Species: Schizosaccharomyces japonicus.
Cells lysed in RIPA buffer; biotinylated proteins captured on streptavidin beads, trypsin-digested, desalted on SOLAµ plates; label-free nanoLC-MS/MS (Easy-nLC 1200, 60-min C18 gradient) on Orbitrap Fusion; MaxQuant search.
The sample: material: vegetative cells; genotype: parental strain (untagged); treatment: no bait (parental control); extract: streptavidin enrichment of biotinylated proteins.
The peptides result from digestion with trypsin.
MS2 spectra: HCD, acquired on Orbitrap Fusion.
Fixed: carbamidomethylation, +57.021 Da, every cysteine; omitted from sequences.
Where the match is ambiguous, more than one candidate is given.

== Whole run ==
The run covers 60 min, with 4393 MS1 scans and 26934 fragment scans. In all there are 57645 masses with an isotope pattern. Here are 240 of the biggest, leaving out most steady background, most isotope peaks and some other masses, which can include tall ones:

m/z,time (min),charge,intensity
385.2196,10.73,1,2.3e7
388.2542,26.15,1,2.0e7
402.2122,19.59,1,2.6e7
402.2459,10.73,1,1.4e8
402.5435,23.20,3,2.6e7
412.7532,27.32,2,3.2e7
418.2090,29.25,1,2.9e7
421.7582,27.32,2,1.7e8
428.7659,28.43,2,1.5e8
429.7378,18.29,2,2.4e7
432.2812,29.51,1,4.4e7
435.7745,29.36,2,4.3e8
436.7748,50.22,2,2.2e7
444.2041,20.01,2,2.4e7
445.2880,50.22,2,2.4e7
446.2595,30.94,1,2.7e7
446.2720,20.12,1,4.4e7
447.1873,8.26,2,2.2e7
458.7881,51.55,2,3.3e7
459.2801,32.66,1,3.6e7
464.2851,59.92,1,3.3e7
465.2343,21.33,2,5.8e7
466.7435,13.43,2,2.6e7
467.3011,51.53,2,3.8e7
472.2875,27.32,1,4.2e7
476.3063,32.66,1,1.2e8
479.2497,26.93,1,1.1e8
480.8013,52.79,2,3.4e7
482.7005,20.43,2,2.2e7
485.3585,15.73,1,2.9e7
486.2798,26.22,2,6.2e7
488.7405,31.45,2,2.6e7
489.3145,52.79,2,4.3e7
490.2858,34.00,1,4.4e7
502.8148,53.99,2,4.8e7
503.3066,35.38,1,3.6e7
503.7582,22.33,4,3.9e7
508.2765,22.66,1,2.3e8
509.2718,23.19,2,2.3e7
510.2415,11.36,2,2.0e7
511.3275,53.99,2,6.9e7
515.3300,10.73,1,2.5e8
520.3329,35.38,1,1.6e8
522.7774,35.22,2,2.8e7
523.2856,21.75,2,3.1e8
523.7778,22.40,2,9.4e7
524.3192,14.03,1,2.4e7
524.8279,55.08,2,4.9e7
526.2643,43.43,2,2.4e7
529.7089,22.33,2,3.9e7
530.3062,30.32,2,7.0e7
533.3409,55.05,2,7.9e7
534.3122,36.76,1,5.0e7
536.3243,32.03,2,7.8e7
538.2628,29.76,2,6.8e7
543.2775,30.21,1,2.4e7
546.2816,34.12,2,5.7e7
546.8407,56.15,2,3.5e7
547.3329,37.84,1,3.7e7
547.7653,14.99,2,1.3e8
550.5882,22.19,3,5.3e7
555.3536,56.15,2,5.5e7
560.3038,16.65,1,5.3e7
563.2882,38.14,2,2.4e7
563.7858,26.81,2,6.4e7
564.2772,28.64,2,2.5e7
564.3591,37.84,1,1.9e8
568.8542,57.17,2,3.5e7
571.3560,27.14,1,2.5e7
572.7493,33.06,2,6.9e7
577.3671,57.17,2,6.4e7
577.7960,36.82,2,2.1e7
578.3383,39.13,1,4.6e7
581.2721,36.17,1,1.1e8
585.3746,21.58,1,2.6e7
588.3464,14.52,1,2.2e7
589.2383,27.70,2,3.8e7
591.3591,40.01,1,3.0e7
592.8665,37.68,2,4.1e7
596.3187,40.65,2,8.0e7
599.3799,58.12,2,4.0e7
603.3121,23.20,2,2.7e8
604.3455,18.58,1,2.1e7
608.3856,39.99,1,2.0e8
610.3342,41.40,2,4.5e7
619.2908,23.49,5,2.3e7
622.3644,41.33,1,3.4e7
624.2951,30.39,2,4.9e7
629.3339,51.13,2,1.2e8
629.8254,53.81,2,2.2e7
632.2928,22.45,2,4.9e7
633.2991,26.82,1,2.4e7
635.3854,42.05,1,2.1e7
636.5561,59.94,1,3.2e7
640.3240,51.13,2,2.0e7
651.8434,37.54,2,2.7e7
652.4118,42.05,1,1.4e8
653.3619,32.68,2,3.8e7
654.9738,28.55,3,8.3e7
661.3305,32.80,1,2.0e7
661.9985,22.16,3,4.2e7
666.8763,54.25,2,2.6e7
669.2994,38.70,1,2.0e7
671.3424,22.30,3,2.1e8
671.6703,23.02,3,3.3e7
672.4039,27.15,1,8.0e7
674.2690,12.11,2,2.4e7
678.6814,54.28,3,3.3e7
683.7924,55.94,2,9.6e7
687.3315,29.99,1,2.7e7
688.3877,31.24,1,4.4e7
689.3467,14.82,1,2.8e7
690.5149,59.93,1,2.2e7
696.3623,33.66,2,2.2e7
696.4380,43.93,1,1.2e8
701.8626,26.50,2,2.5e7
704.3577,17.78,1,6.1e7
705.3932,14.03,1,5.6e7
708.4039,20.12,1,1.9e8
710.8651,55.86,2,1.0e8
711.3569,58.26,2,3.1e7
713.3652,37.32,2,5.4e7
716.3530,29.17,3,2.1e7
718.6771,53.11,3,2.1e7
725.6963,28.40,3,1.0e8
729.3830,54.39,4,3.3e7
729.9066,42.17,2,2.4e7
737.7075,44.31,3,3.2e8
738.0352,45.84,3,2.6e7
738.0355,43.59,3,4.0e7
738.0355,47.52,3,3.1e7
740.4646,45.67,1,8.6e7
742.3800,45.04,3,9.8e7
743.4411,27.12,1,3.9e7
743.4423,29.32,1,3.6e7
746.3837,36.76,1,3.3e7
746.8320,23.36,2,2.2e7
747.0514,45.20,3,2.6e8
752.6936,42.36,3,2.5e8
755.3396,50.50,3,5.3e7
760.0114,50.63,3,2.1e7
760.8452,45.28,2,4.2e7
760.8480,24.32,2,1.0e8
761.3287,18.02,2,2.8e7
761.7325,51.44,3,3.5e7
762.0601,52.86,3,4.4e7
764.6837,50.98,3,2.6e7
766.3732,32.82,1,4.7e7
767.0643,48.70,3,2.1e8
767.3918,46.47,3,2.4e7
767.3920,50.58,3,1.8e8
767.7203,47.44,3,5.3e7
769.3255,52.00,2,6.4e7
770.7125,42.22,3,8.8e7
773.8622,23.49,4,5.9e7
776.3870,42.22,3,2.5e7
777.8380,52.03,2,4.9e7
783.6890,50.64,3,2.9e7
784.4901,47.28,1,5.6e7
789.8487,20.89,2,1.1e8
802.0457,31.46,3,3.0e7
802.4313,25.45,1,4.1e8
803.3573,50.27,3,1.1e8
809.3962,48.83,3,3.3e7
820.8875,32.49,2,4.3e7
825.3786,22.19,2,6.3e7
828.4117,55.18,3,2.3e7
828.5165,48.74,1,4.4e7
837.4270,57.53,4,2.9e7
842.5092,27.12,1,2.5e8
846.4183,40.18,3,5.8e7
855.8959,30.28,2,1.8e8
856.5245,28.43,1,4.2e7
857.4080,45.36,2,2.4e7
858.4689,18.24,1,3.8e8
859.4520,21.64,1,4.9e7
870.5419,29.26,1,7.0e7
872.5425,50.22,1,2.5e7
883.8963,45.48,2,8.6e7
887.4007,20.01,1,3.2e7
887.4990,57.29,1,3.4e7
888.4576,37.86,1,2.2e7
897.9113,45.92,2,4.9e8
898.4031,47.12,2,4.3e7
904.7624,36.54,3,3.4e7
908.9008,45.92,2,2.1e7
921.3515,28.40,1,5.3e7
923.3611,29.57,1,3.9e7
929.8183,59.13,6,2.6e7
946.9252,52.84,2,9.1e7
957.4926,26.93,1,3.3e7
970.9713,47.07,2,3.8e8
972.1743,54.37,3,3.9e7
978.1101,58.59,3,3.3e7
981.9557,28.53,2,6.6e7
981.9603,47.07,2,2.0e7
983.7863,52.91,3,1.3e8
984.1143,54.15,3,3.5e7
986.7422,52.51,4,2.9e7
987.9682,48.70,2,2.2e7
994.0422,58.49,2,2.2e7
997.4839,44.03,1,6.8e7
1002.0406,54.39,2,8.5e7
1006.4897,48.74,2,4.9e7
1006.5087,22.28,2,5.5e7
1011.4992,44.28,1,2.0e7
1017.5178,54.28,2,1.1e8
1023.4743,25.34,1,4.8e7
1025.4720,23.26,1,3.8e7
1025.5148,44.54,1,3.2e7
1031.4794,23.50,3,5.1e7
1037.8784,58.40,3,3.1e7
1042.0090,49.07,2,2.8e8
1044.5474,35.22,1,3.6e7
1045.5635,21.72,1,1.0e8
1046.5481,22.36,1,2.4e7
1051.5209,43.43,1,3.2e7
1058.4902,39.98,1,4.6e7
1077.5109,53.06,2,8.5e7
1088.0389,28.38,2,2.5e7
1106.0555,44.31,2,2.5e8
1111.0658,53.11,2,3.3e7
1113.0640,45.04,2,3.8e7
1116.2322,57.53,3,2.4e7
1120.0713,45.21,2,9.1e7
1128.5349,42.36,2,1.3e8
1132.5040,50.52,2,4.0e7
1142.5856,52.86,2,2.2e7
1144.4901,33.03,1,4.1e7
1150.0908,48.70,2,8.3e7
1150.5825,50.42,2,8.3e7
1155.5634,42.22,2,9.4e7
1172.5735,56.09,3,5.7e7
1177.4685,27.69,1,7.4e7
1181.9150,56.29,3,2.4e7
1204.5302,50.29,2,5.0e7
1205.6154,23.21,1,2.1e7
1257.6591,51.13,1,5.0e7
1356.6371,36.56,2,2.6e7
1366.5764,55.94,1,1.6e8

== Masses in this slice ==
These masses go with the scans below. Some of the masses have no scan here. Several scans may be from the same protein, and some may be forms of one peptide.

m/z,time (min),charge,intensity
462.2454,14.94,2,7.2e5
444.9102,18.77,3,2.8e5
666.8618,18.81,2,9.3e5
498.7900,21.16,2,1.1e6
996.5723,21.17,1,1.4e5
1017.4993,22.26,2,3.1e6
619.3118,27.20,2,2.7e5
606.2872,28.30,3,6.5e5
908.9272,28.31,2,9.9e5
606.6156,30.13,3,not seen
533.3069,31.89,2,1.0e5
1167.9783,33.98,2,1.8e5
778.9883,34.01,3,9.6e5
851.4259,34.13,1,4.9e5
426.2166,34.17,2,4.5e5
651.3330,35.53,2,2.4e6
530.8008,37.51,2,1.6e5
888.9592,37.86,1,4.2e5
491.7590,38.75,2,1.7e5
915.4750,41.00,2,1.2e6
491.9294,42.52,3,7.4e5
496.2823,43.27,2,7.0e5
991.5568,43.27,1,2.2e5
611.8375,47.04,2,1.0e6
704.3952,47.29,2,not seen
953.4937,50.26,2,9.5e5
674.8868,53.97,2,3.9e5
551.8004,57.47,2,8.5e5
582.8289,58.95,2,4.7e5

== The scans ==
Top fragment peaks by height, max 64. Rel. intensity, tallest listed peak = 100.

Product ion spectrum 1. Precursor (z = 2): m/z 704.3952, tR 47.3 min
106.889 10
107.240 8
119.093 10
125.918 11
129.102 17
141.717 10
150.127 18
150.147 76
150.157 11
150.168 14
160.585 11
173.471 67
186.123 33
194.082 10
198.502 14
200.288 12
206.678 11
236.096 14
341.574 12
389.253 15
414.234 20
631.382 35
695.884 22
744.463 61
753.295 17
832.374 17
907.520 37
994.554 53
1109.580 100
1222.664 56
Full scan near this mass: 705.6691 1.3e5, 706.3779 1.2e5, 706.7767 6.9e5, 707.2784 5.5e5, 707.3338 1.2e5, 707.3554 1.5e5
Best candidate: GKLDSYLIEITR
How sure: near certain, 99%
Protein: 6-phosphogluconate dehydrogenase, decarboxylating (gnd1, B6K583)
Explained peaks: y3 389.253, y5 631.382, y6 744.463, y7 907.520, y8 994.554, y9 1109.580, y10 1222.664, b2 186.123, b4 414.234, p-NH3^2 695.884

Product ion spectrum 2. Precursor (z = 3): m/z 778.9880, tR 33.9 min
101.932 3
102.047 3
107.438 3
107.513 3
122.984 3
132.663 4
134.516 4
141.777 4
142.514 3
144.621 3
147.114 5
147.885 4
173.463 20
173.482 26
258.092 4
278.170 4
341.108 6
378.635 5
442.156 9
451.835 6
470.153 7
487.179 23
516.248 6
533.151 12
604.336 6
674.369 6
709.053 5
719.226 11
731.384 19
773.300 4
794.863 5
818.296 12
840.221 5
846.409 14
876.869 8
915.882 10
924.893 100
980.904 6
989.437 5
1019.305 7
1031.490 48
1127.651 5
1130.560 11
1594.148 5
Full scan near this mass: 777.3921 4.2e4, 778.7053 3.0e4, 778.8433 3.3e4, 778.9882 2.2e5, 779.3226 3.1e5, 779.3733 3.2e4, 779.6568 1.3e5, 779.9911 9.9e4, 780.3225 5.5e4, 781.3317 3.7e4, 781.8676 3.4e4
Best candidate: AGDNEPCCDWVGQDGAGHYVK
How sure: very likely, 90%
Protein: 6-phosphogluconate dehydrogenase, decarboxylating (gnd1, B6K583)
Explained peaks: y1 147.114, y7 731.384, y8 846.409, y10 1031.490, y10^2 516.248, y11 1130.560, y16^2 924.893, b5 487.179, y16-H2O^2 915.882, y17-NH3^2 980.904, b4-NH3 341.108, b5-NH3 470.153, internal PC 258.092, internal PCCD 533.151, internal PCCDW 719.226, internal PCCDWV 818.296

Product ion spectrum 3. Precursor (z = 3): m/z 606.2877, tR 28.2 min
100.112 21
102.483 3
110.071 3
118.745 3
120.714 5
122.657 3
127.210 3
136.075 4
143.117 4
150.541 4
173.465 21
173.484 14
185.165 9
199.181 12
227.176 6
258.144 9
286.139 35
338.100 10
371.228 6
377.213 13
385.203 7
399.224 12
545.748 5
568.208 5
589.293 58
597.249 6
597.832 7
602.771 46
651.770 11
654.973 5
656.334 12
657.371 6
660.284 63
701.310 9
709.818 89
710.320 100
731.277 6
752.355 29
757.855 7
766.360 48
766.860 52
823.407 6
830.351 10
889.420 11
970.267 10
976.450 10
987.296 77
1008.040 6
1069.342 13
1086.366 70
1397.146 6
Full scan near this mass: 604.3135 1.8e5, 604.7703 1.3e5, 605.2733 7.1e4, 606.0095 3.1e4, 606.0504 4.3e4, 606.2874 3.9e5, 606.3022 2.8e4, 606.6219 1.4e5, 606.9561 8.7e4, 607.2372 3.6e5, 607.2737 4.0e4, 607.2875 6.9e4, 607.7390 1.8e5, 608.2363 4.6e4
Best candidate: GDIIVDGGNSHYPDTTR
How sure: near certain, 99%
Protein: 6-phosphogluconate dehydrogenase, decarboxylating (gnd1, B6K583)
Explained peaks: y3 377.213, y5 589.293, y6 752.355, y7 889.420, y8 976.450, y9^2 545.748, y11^2 602.771, y12^2 660.284, y13^2 709.818, y14^2 766.360, b3 286.139, b4 399.224, y12-NH3^2 651.770, y13-NH3^2 701.310, a3 258.144, a4 371.228, internal II-CO 199.181, internal II 227.176, Imm-H 110.071, Imm-Y 136.075, y13^2 13C 710.320, y14^2 13C 766.860

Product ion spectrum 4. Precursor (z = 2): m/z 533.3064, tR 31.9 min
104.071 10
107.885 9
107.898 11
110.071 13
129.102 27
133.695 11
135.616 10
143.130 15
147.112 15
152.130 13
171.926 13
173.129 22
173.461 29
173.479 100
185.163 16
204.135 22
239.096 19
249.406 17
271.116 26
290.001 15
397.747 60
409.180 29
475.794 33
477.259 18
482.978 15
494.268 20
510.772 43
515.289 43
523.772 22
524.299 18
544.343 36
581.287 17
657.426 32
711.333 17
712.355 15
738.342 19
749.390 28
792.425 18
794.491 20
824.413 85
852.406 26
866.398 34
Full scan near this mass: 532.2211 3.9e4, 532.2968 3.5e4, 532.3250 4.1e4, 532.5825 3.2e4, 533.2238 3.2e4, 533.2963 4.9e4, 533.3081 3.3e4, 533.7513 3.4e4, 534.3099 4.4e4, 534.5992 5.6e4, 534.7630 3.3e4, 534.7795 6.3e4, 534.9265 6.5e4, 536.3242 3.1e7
Best candidate: DGVHIINIGK
How sure: near certain, 99%
Protein: Small ribosomal subunit protein uS2A (rps0a, B6K180)
Explained peaks: y1 147.112, y2 204.135, y5 544.343, y6 657.426, y7 794.491, y7^2 397.747, y9^2 475.794, b4 409.180, b7 749.390, y1-H2O 129.102, p-H2O^2 524.299, Imm-H 110.071

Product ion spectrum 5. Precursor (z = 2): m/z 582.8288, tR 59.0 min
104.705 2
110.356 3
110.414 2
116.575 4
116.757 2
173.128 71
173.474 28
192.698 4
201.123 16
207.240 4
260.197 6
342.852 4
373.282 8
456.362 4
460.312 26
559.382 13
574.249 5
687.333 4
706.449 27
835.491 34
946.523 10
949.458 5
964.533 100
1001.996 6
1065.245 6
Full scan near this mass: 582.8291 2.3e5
Best candidate: SIEEFVSLLK
How sure: near certain, 99%
Protein: 6-phosphogluconate dehydrogenase, decarboxylating (gnd1, B6K583)
Explained peaks: y2 260.197, y3 373.282, y4 460.312, y5 559.382, y6 706.449, y7 835.491, y8 964.533, b2 201.123, y8-H2O 946.523, b6-H2O 687.333, a2 173.128

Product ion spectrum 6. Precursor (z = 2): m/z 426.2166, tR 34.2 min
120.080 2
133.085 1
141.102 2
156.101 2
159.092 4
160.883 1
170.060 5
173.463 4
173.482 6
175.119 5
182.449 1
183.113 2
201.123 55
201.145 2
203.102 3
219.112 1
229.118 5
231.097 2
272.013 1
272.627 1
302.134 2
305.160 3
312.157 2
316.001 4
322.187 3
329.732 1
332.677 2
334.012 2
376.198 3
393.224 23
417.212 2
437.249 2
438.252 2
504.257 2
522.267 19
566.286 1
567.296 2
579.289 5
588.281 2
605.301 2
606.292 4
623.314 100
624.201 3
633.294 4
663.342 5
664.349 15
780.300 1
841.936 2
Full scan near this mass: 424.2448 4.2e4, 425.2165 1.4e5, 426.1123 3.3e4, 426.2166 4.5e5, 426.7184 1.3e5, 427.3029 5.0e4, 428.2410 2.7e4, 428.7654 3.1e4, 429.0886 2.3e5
Best candidate: DITEAFR
How sure: near certain, 99%
Protein: 6-phosphogluconate dehydrogenase, decarboxylating (gnd1, B6K583)
Explained peaks: y1 175.119, y2 322.187, y3 393.224, y4 522.267, y5 623.314, y5^2 312.157, b2 229.118, y2-NH3 305.160, y3-NH3 376.198, y4-H2O 504.257, y5-H2O 605.301, y5-NH3 606.292, a2 201.123, p-H2O^2 417.212, internal TE-CO 203.102, internal AF 219.112, internal TE 231.097, internal TEA 302.134, Imm-F 120.080

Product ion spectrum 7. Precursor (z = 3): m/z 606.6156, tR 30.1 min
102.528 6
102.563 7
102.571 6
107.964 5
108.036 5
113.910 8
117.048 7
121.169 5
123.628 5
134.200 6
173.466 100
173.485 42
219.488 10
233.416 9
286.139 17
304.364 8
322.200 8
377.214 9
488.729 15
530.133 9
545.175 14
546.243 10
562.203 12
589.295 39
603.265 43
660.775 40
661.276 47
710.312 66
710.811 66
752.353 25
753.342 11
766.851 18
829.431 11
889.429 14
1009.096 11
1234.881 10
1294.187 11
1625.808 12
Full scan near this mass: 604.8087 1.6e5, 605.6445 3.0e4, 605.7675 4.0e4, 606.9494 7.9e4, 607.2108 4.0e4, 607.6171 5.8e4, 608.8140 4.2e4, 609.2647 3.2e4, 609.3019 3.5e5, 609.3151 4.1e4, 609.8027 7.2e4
Against scan 3, the neutral mass is about 0.98 Da heavier. Shared peaks include that scan's b3, y3, y5, y6 and y7. Moved by the same mass, divided by the ion's charge: scan 3's y9^2 to 546.243, y11^2 to 603.265, y12^2 to 660.775, y13^2 to 710.312, y14^2 to 766.851.
Best candidate: GDIIVDGGN[+0.9840]SHYPDTTR
How sure: near certain, 98%
Protein: 6-phosphogluconate dehydrogenase, decarboxylating (gnd1, B6K583)
Explained peaks: y3 377.214, y5 589.295, y6 752.353, y7 889.429, y8^2 488.729, y9^2 546.243, y11^2 603.265, y12^2 660.775, y13^2 710.312, y14^2 766.851, b3 286.139, y12^2 13C 661.276, y13^2 13C 710.811

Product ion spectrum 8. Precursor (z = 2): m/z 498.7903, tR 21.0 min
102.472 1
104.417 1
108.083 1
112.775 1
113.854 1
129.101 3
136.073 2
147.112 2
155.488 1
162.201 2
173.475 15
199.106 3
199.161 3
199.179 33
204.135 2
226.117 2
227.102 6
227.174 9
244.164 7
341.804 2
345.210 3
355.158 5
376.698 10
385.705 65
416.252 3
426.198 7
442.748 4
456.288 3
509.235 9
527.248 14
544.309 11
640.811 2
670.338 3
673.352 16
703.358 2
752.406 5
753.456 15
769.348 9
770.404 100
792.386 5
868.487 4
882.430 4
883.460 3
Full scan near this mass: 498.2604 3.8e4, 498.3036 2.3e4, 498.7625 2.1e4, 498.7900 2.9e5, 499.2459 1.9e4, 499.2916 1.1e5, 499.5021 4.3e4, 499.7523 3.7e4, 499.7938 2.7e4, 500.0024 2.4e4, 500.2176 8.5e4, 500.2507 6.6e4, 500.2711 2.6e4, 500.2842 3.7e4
Best candidate: ILPEQATPK
How sure: near certain, 99%
Protein: 6-phosphogluconate dehydrogenase, decarboxylating (gnd1, B6K583)
Explained peaks: y1 147.112, y2 244.164, y3 345.210, y4 416.252, y5 544.309, y6 673.352, y7 770.404, y7^2 385.705, b2 227.174, y1-H2O 129.101, y7-H2O 752.406, y7-H2O^2 376.698, a2 199.179, internal TP 199.106, internal PE 227.102, internal PEQ 355.158, internal PEQA 426.198, internal PEQAT 527.248

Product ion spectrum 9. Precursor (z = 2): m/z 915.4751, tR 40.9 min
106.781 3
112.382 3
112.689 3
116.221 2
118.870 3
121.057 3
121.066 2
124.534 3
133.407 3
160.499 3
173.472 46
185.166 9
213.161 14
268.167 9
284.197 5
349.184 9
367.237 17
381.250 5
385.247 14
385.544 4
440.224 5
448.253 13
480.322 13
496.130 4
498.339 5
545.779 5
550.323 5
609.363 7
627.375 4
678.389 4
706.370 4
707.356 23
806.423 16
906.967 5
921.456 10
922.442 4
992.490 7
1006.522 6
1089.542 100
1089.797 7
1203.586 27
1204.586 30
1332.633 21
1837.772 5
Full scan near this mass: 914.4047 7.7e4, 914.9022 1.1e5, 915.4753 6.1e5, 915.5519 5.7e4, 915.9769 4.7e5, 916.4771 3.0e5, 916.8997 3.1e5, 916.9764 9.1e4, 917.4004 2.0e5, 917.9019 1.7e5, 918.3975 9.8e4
Best candidate: VIATIENPADVCVVSSR
How sure: near certain, 99%
Protein: Small ribosomal subunit protein uS2A (rps0a, B6K180)
Explained peaks: y3 349.184, y4 448.253, y6 707.356, y7 806.423, y8 921.456, y9 992.490, y10 1089.542, y11 1203.586, y12 1332.633, b2 213.161, b3 284.197, b4 385.247, b6 627.375, b4-H2O 367.237, b5-H2O 480.322, b6-H2O 609.363, b10-H2O 1006.522, a2 185.166, p-NH3^2 906.967, y11 13C 1204.586

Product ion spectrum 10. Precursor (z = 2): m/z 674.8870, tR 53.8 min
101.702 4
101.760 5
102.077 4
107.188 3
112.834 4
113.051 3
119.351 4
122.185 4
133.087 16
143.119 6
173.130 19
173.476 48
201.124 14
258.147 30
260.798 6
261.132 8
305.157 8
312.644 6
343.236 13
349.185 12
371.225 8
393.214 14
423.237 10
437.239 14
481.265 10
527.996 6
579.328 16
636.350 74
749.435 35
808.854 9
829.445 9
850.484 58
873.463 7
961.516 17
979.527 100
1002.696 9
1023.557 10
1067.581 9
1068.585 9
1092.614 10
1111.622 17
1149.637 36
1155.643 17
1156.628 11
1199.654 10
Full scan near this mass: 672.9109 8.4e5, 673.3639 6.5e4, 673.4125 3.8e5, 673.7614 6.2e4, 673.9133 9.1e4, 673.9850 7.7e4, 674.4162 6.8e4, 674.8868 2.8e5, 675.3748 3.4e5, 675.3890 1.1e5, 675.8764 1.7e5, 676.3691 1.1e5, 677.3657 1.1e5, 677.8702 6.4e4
Best candidate: unidentified

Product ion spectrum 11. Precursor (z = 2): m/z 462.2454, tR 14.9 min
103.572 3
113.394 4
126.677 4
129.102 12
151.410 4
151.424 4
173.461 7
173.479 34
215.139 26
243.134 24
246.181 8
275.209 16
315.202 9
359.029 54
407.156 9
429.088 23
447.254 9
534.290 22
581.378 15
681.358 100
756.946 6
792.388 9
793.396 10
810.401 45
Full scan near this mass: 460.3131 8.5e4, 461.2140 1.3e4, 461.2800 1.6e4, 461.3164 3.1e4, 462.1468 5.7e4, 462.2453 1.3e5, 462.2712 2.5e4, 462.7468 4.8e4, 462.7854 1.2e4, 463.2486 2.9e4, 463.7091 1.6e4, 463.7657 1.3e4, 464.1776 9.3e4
Best candidate: IEFSGDKK
How sure: near certain, 99%
Protein: 6-phosphogluconate dehydrogenase, decarboxylating (gnd1, B6K583)
Explained peaks: y2 275.209, y4 447.254, y5 534.290, y6 681.358, y7 810.401, b2 243.134, y1-H2O 129.102, y7-H2O 792.388, a2 215.139, internal FSGD 407.156

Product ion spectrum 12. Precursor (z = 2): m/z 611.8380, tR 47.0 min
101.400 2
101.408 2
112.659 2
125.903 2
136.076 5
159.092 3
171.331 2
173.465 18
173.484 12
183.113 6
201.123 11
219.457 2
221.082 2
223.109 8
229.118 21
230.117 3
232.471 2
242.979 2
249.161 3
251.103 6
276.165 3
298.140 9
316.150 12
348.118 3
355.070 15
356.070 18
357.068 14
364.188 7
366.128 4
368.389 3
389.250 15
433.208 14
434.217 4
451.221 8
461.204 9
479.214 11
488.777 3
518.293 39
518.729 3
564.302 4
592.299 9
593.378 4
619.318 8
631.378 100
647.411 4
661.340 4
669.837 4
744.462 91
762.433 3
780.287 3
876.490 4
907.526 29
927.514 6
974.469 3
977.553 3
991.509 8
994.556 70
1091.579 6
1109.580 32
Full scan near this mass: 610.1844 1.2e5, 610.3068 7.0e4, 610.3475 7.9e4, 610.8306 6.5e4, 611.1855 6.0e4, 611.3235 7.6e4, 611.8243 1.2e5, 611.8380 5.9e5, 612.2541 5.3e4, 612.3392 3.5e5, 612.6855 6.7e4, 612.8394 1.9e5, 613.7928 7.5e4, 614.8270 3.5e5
Relative to scan 1, the neutral mass is about 185.11 Da lighter. Shared peaks include scan 1's y3, y5, y6, y7, y8 and y9. Moved by the same mass: that scan's b4 to 229.118 (b2 here).
Best candidate: LDSYLIEITR
How sure: near certain, 99%
Protein: 6-phosphogluconate dehydrogenase, decarboxylating (gnd1, B6K583)
Explained peaks: y2 276.165, y3 389.250, y4 518.293, y5 631.378, y6 744.462, y7 907.526, y8 994.556, y9 1109.580, b2 229.118, b3 316.150, b4 479.214, b5 592.299, y8-H2O^2 488.777, y9-H2O 1091.579, b3-H2O 298.140, b4-H2O 461.204, a2 201.123, a4 451.221, a5 564.302, internal SY-CO 223.109, internal SY 251.103, internal DSY-H2O 348.118, internal SYL 364.188, internal DSY 366.128, Imm-Y 136.076

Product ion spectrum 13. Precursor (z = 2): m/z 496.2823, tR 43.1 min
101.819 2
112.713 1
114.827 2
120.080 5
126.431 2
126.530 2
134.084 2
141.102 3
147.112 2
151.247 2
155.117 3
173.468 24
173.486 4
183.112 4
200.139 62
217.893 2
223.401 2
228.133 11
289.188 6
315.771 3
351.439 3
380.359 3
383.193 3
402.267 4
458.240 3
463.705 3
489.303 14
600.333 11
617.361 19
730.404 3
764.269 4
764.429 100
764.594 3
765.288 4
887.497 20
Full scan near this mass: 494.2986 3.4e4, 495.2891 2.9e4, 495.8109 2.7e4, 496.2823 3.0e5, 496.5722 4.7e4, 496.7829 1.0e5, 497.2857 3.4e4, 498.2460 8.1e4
Best candidate: NIFQSLAAK
How sure: near certain, 99%
Protein: 6-phosphogluconate dehydrogenase, decarboxylating (gnd1, B6K583)
Explained peaks: y1 147.112, y3 289.188, y4 402.267, y5 489.303, y6 617.361, y7 764.429, b2 228.133, y6-NH3 600.333, a2 200.139, Imm-F 120.080

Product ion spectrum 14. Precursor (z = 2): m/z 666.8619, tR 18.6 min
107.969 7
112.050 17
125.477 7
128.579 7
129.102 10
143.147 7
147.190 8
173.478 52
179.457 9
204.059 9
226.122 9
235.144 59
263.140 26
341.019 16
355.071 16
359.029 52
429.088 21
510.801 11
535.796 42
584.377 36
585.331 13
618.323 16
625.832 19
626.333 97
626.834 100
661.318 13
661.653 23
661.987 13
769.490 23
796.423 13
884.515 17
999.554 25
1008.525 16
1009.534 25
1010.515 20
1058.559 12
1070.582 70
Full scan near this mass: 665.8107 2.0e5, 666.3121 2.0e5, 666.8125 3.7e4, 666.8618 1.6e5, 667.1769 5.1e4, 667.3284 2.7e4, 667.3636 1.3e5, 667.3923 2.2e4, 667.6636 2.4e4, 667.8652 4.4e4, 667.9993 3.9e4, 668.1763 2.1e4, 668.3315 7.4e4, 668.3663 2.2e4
Best candidate: YVADDGKPIVQK
How sure: near certain, 99%
Protein: 6-phosphogluconate dehydrogenase, decarboxylating (gnd1, B6K583)
Explained peaks: y5 584.377, y7 769.490, y8 884.515, y9 999.554, y10 1070.582, y10^2 535.796, y11^2 585.331, b2 263.140, b10 1058.559, y1-H2O 129.102, a2 235.144

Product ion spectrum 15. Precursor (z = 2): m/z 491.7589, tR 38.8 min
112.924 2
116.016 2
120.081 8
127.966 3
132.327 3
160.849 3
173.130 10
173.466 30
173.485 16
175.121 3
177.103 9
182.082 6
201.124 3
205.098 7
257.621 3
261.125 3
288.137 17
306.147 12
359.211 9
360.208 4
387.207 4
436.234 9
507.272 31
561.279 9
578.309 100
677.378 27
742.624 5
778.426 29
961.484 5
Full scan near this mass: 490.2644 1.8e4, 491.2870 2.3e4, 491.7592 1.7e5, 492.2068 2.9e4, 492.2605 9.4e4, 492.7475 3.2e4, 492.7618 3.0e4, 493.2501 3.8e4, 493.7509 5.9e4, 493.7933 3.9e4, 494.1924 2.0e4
Best candidate: GFTVAAFNR
How sure: near certain, 99%
Protein: 6-phosphogluconate dehydrogenase, decarboxylating (gnd1, B6K583)
Explained peaks: y1 175.121, y3 436.234, y4 507.272, y5 578.309, y6 677.378, y7 778.426, b2 205.098, b3 306.147, y5-NH3 561.279, b3-H2O 288.137, b4-H2O 387.207, a2 177.103, internal TV-CO 173.130, internal TV 201.124, Imm-F 120.081

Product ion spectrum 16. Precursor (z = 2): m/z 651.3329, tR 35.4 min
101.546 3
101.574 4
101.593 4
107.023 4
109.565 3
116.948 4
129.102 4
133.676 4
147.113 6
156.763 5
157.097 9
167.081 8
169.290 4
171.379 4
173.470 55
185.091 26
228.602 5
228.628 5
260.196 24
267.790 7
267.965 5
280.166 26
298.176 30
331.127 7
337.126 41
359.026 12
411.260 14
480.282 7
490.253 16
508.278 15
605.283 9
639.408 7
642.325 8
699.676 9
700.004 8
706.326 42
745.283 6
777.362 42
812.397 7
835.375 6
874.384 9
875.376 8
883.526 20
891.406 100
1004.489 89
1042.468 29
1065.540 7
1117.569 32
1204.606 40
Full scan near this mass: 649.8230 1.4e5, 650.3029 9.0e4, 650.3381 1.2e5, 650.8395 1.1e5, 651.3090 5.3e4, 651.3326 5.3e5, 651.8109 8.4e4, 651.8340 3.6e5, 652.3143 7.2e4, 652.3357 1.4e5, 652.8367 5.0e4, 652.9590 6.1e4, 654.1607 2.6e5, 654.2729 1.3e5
Best candidate: PSILNATDDDIK
How sure: near certain, 99%
Protein: Small ribosomal subunit protein uS2A (rps0a, B6K180)
Explained peaks: y1 147.113, y2 260.196, y4 490.253, y5 605.283, y6 706.326, y7 777.362, y8 891.406, y9 1004.489, y10 1117.569, y11 1204.606, b2 185.091, b3 298.176, b4 411.260, b10 1042.468, y1-H2O 129.102, y8-NH3 874.384, b2-H2O 167.081, b3-H2O 280.166, b5-NH3 508.278, a2 157.097, p-H2O^2 642.325

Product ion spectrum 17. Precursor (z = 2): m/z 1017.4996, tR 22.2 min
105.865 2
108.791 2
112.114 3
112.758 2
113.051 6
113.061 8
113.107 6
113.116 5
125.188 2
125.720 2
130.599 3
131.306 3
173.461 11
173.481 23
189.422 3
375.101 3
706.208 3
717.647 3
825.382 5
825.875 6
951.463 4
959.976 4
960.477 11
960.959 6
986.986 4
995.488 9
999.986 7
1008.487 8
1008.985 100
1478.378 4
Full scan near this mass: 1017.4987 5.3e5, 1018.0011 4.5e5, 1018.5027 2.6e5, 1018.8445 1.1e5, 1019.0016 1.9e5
Best candidate: no reliable match

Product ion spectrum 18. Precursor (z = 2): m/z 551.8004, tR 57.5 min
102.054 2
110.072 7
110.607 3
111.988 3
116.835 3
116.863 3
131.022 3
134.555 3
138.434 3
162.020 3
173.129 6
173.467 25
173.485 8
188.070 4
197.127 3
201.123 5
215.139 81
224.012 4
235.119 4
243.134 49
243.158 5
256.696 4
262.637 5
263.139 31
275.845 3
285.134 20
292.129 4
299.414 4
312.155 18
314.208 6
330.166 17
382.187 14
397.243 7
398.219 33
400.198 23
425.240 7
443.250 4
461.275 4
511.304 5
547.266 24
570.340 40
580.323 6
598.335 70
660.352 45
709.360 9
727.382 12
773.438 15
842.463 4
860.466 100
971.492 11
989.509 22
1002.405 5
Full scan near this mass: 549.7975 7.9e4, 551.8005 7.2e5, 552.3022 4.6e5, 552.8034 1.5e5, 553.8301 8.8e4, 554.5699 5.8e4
Best candidate: LESILFHPF
How sure: near certain, 99%
Protein: 6-phosphogluconate dehydrogenase, decarboxylating (gnd1, B6K583)
Explained peaks: y2 263.139, y3 400.198, y4 547.266, y5 660.352, y6 773.438, y7 860.466, y8 989.509, b2 243.134, b3 330.166, b4 443.250, y3-H2O 382.187, y7-H2O 842.463, y8-H2O 971.492, b3-H2O 312.155, b4-H2O 425.240, a2 215.139, internal SI-CO 173.129, internal SI 201.123, internal HP 235.119, internal FH 285.134, internal SIL 314.208, internal LFH 398.219, internal SILF 461.275, internal ILFH 511.304, Imm-E 102.054, Imm-H 110.072

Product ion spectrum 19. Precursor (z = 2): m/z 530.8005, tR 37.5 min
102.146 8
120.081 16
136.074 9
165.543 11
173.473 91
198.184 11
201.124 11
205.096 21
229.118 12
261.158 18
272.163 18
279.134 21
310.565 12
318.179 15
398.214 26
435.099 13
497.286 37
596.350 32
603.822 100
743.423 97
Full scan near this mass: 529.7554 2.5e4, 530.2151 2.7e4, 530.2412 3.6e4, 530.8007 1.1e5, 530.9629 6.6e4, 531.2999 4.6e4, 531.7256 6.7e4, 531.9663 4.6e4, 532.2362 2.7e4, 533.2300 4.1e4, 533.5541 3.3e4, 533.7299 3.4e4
Best candidate: FGIFVVHNK
How sure: near certain, 99%
Protein: Xanthine phosphoribosyltransferase (hpt1, T0S307)
Explained peaks: y2 261.158, y3 398.214, y4 497.286, y5 596.350, y6 743.423, b2 205.096, b3 318.179, Imm-F 120.081

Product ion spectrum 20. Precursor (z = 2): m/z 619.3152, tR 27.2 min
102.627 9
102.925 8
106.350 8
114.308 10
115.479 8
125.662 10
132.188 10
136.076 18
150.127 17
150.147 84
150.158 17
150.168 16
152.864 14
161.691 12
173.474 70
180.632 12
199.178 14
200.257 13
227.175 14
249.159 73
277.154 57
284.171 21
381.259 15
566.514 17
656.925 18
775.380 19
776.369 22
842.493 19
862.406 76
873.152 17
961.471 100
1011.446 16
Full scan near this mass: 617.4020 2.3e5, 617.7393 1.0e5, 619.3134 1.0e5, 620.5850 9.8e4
Best candidate: LYVSYNDVHK
How sure: likely, 80%
Protein: Xanthine phosphoribosyltransferase (hpt1, T0S307), if the peptide is right
Explained peaks: y2 284.171, y7 862.406, y8 961.471, b2 277.154, a2 249.159, Imm-Y 136.076

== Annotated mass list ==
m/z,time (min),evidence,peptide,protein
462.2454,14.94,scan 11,IEFSGDKK,gnd1
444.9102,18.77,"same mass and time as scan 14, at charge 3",YVADDGKPIVQK,gnd1
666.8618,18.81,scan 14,YVADDGKPIVQK,gnd1
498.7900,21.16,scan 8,ILPEQATPK,gnd1
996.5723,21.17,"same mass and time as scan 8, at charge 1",ILPEQATPK,gnd1
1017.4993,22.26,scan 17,unknown,-
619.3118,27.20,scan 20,LYVSYNDVHK (uncertain),"hpt1, if the peptide is right"
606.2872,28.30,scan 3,GDIIVDGGNSHYPDTTR,gnd1
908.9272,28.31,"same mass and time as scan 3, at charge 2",GDIIVDGGNSHYPDTTR,gnd1
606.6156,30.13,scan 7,GDIIVDGGN[+0.9840]SHYPDTTR,gnd1
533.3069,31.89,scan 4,DGVHIINIGK,rps0a
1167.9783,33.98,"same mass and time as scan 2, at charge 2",AGDNEPCCDWVGQDGAGHYVK,gnd1
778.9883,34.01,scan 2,AGDNEPCCDWVGQDGAGHYVK,gnd1
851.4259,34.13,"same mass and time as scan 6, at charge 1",DITEAFR,gnd1
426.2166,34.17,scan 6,DITEAFR,gnd1
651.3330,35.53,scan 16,PSILNATDDDIK,rps0a
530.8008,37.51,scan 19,FGIFVVHNK,hpt1
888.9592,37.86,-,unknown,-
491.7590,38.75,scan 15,GFTVAAFNR,gnd1
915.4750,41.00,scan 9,VIATIENPADVCVVSSR,rps0a
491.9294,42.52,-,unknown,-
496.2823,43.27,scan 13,NIFQSLAAK,gnd1
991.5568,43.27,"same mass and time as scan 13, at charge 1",NIFQSLAAK,gnd1
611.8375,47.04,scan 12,LDSYLIEITR,gnd1
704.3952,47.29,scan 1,GKLDSYLIEITR,gnd1
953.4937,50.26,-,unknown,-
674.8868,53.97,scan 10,unknown,-
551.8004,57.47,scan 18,LESILFHPF,gnd1
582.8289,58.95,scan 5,SIEEFVSLLK,gnd1

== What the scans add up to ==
- Scans 1, 2, 3, 5, 6, 7, 8, 11, 12, 13, 14, 15 and 18: 12 peptides of 6-phosphogluconate dehydrogenase, decarboxylating (gnd1, B6K583). These scans cover residues 29-37, 60-69, 98-114, 158-187, 229-240, 245-256, 312-319, 377-383, 388-396 and 459-467 of its 492 residues.
- Scans 4, 9 and 16: 3 peptides of Small ribosomal subunit protein uS2A (rps0a, B6K180). These scans cover residues 7-18, 46-55 and 66-82 of its 290 residues.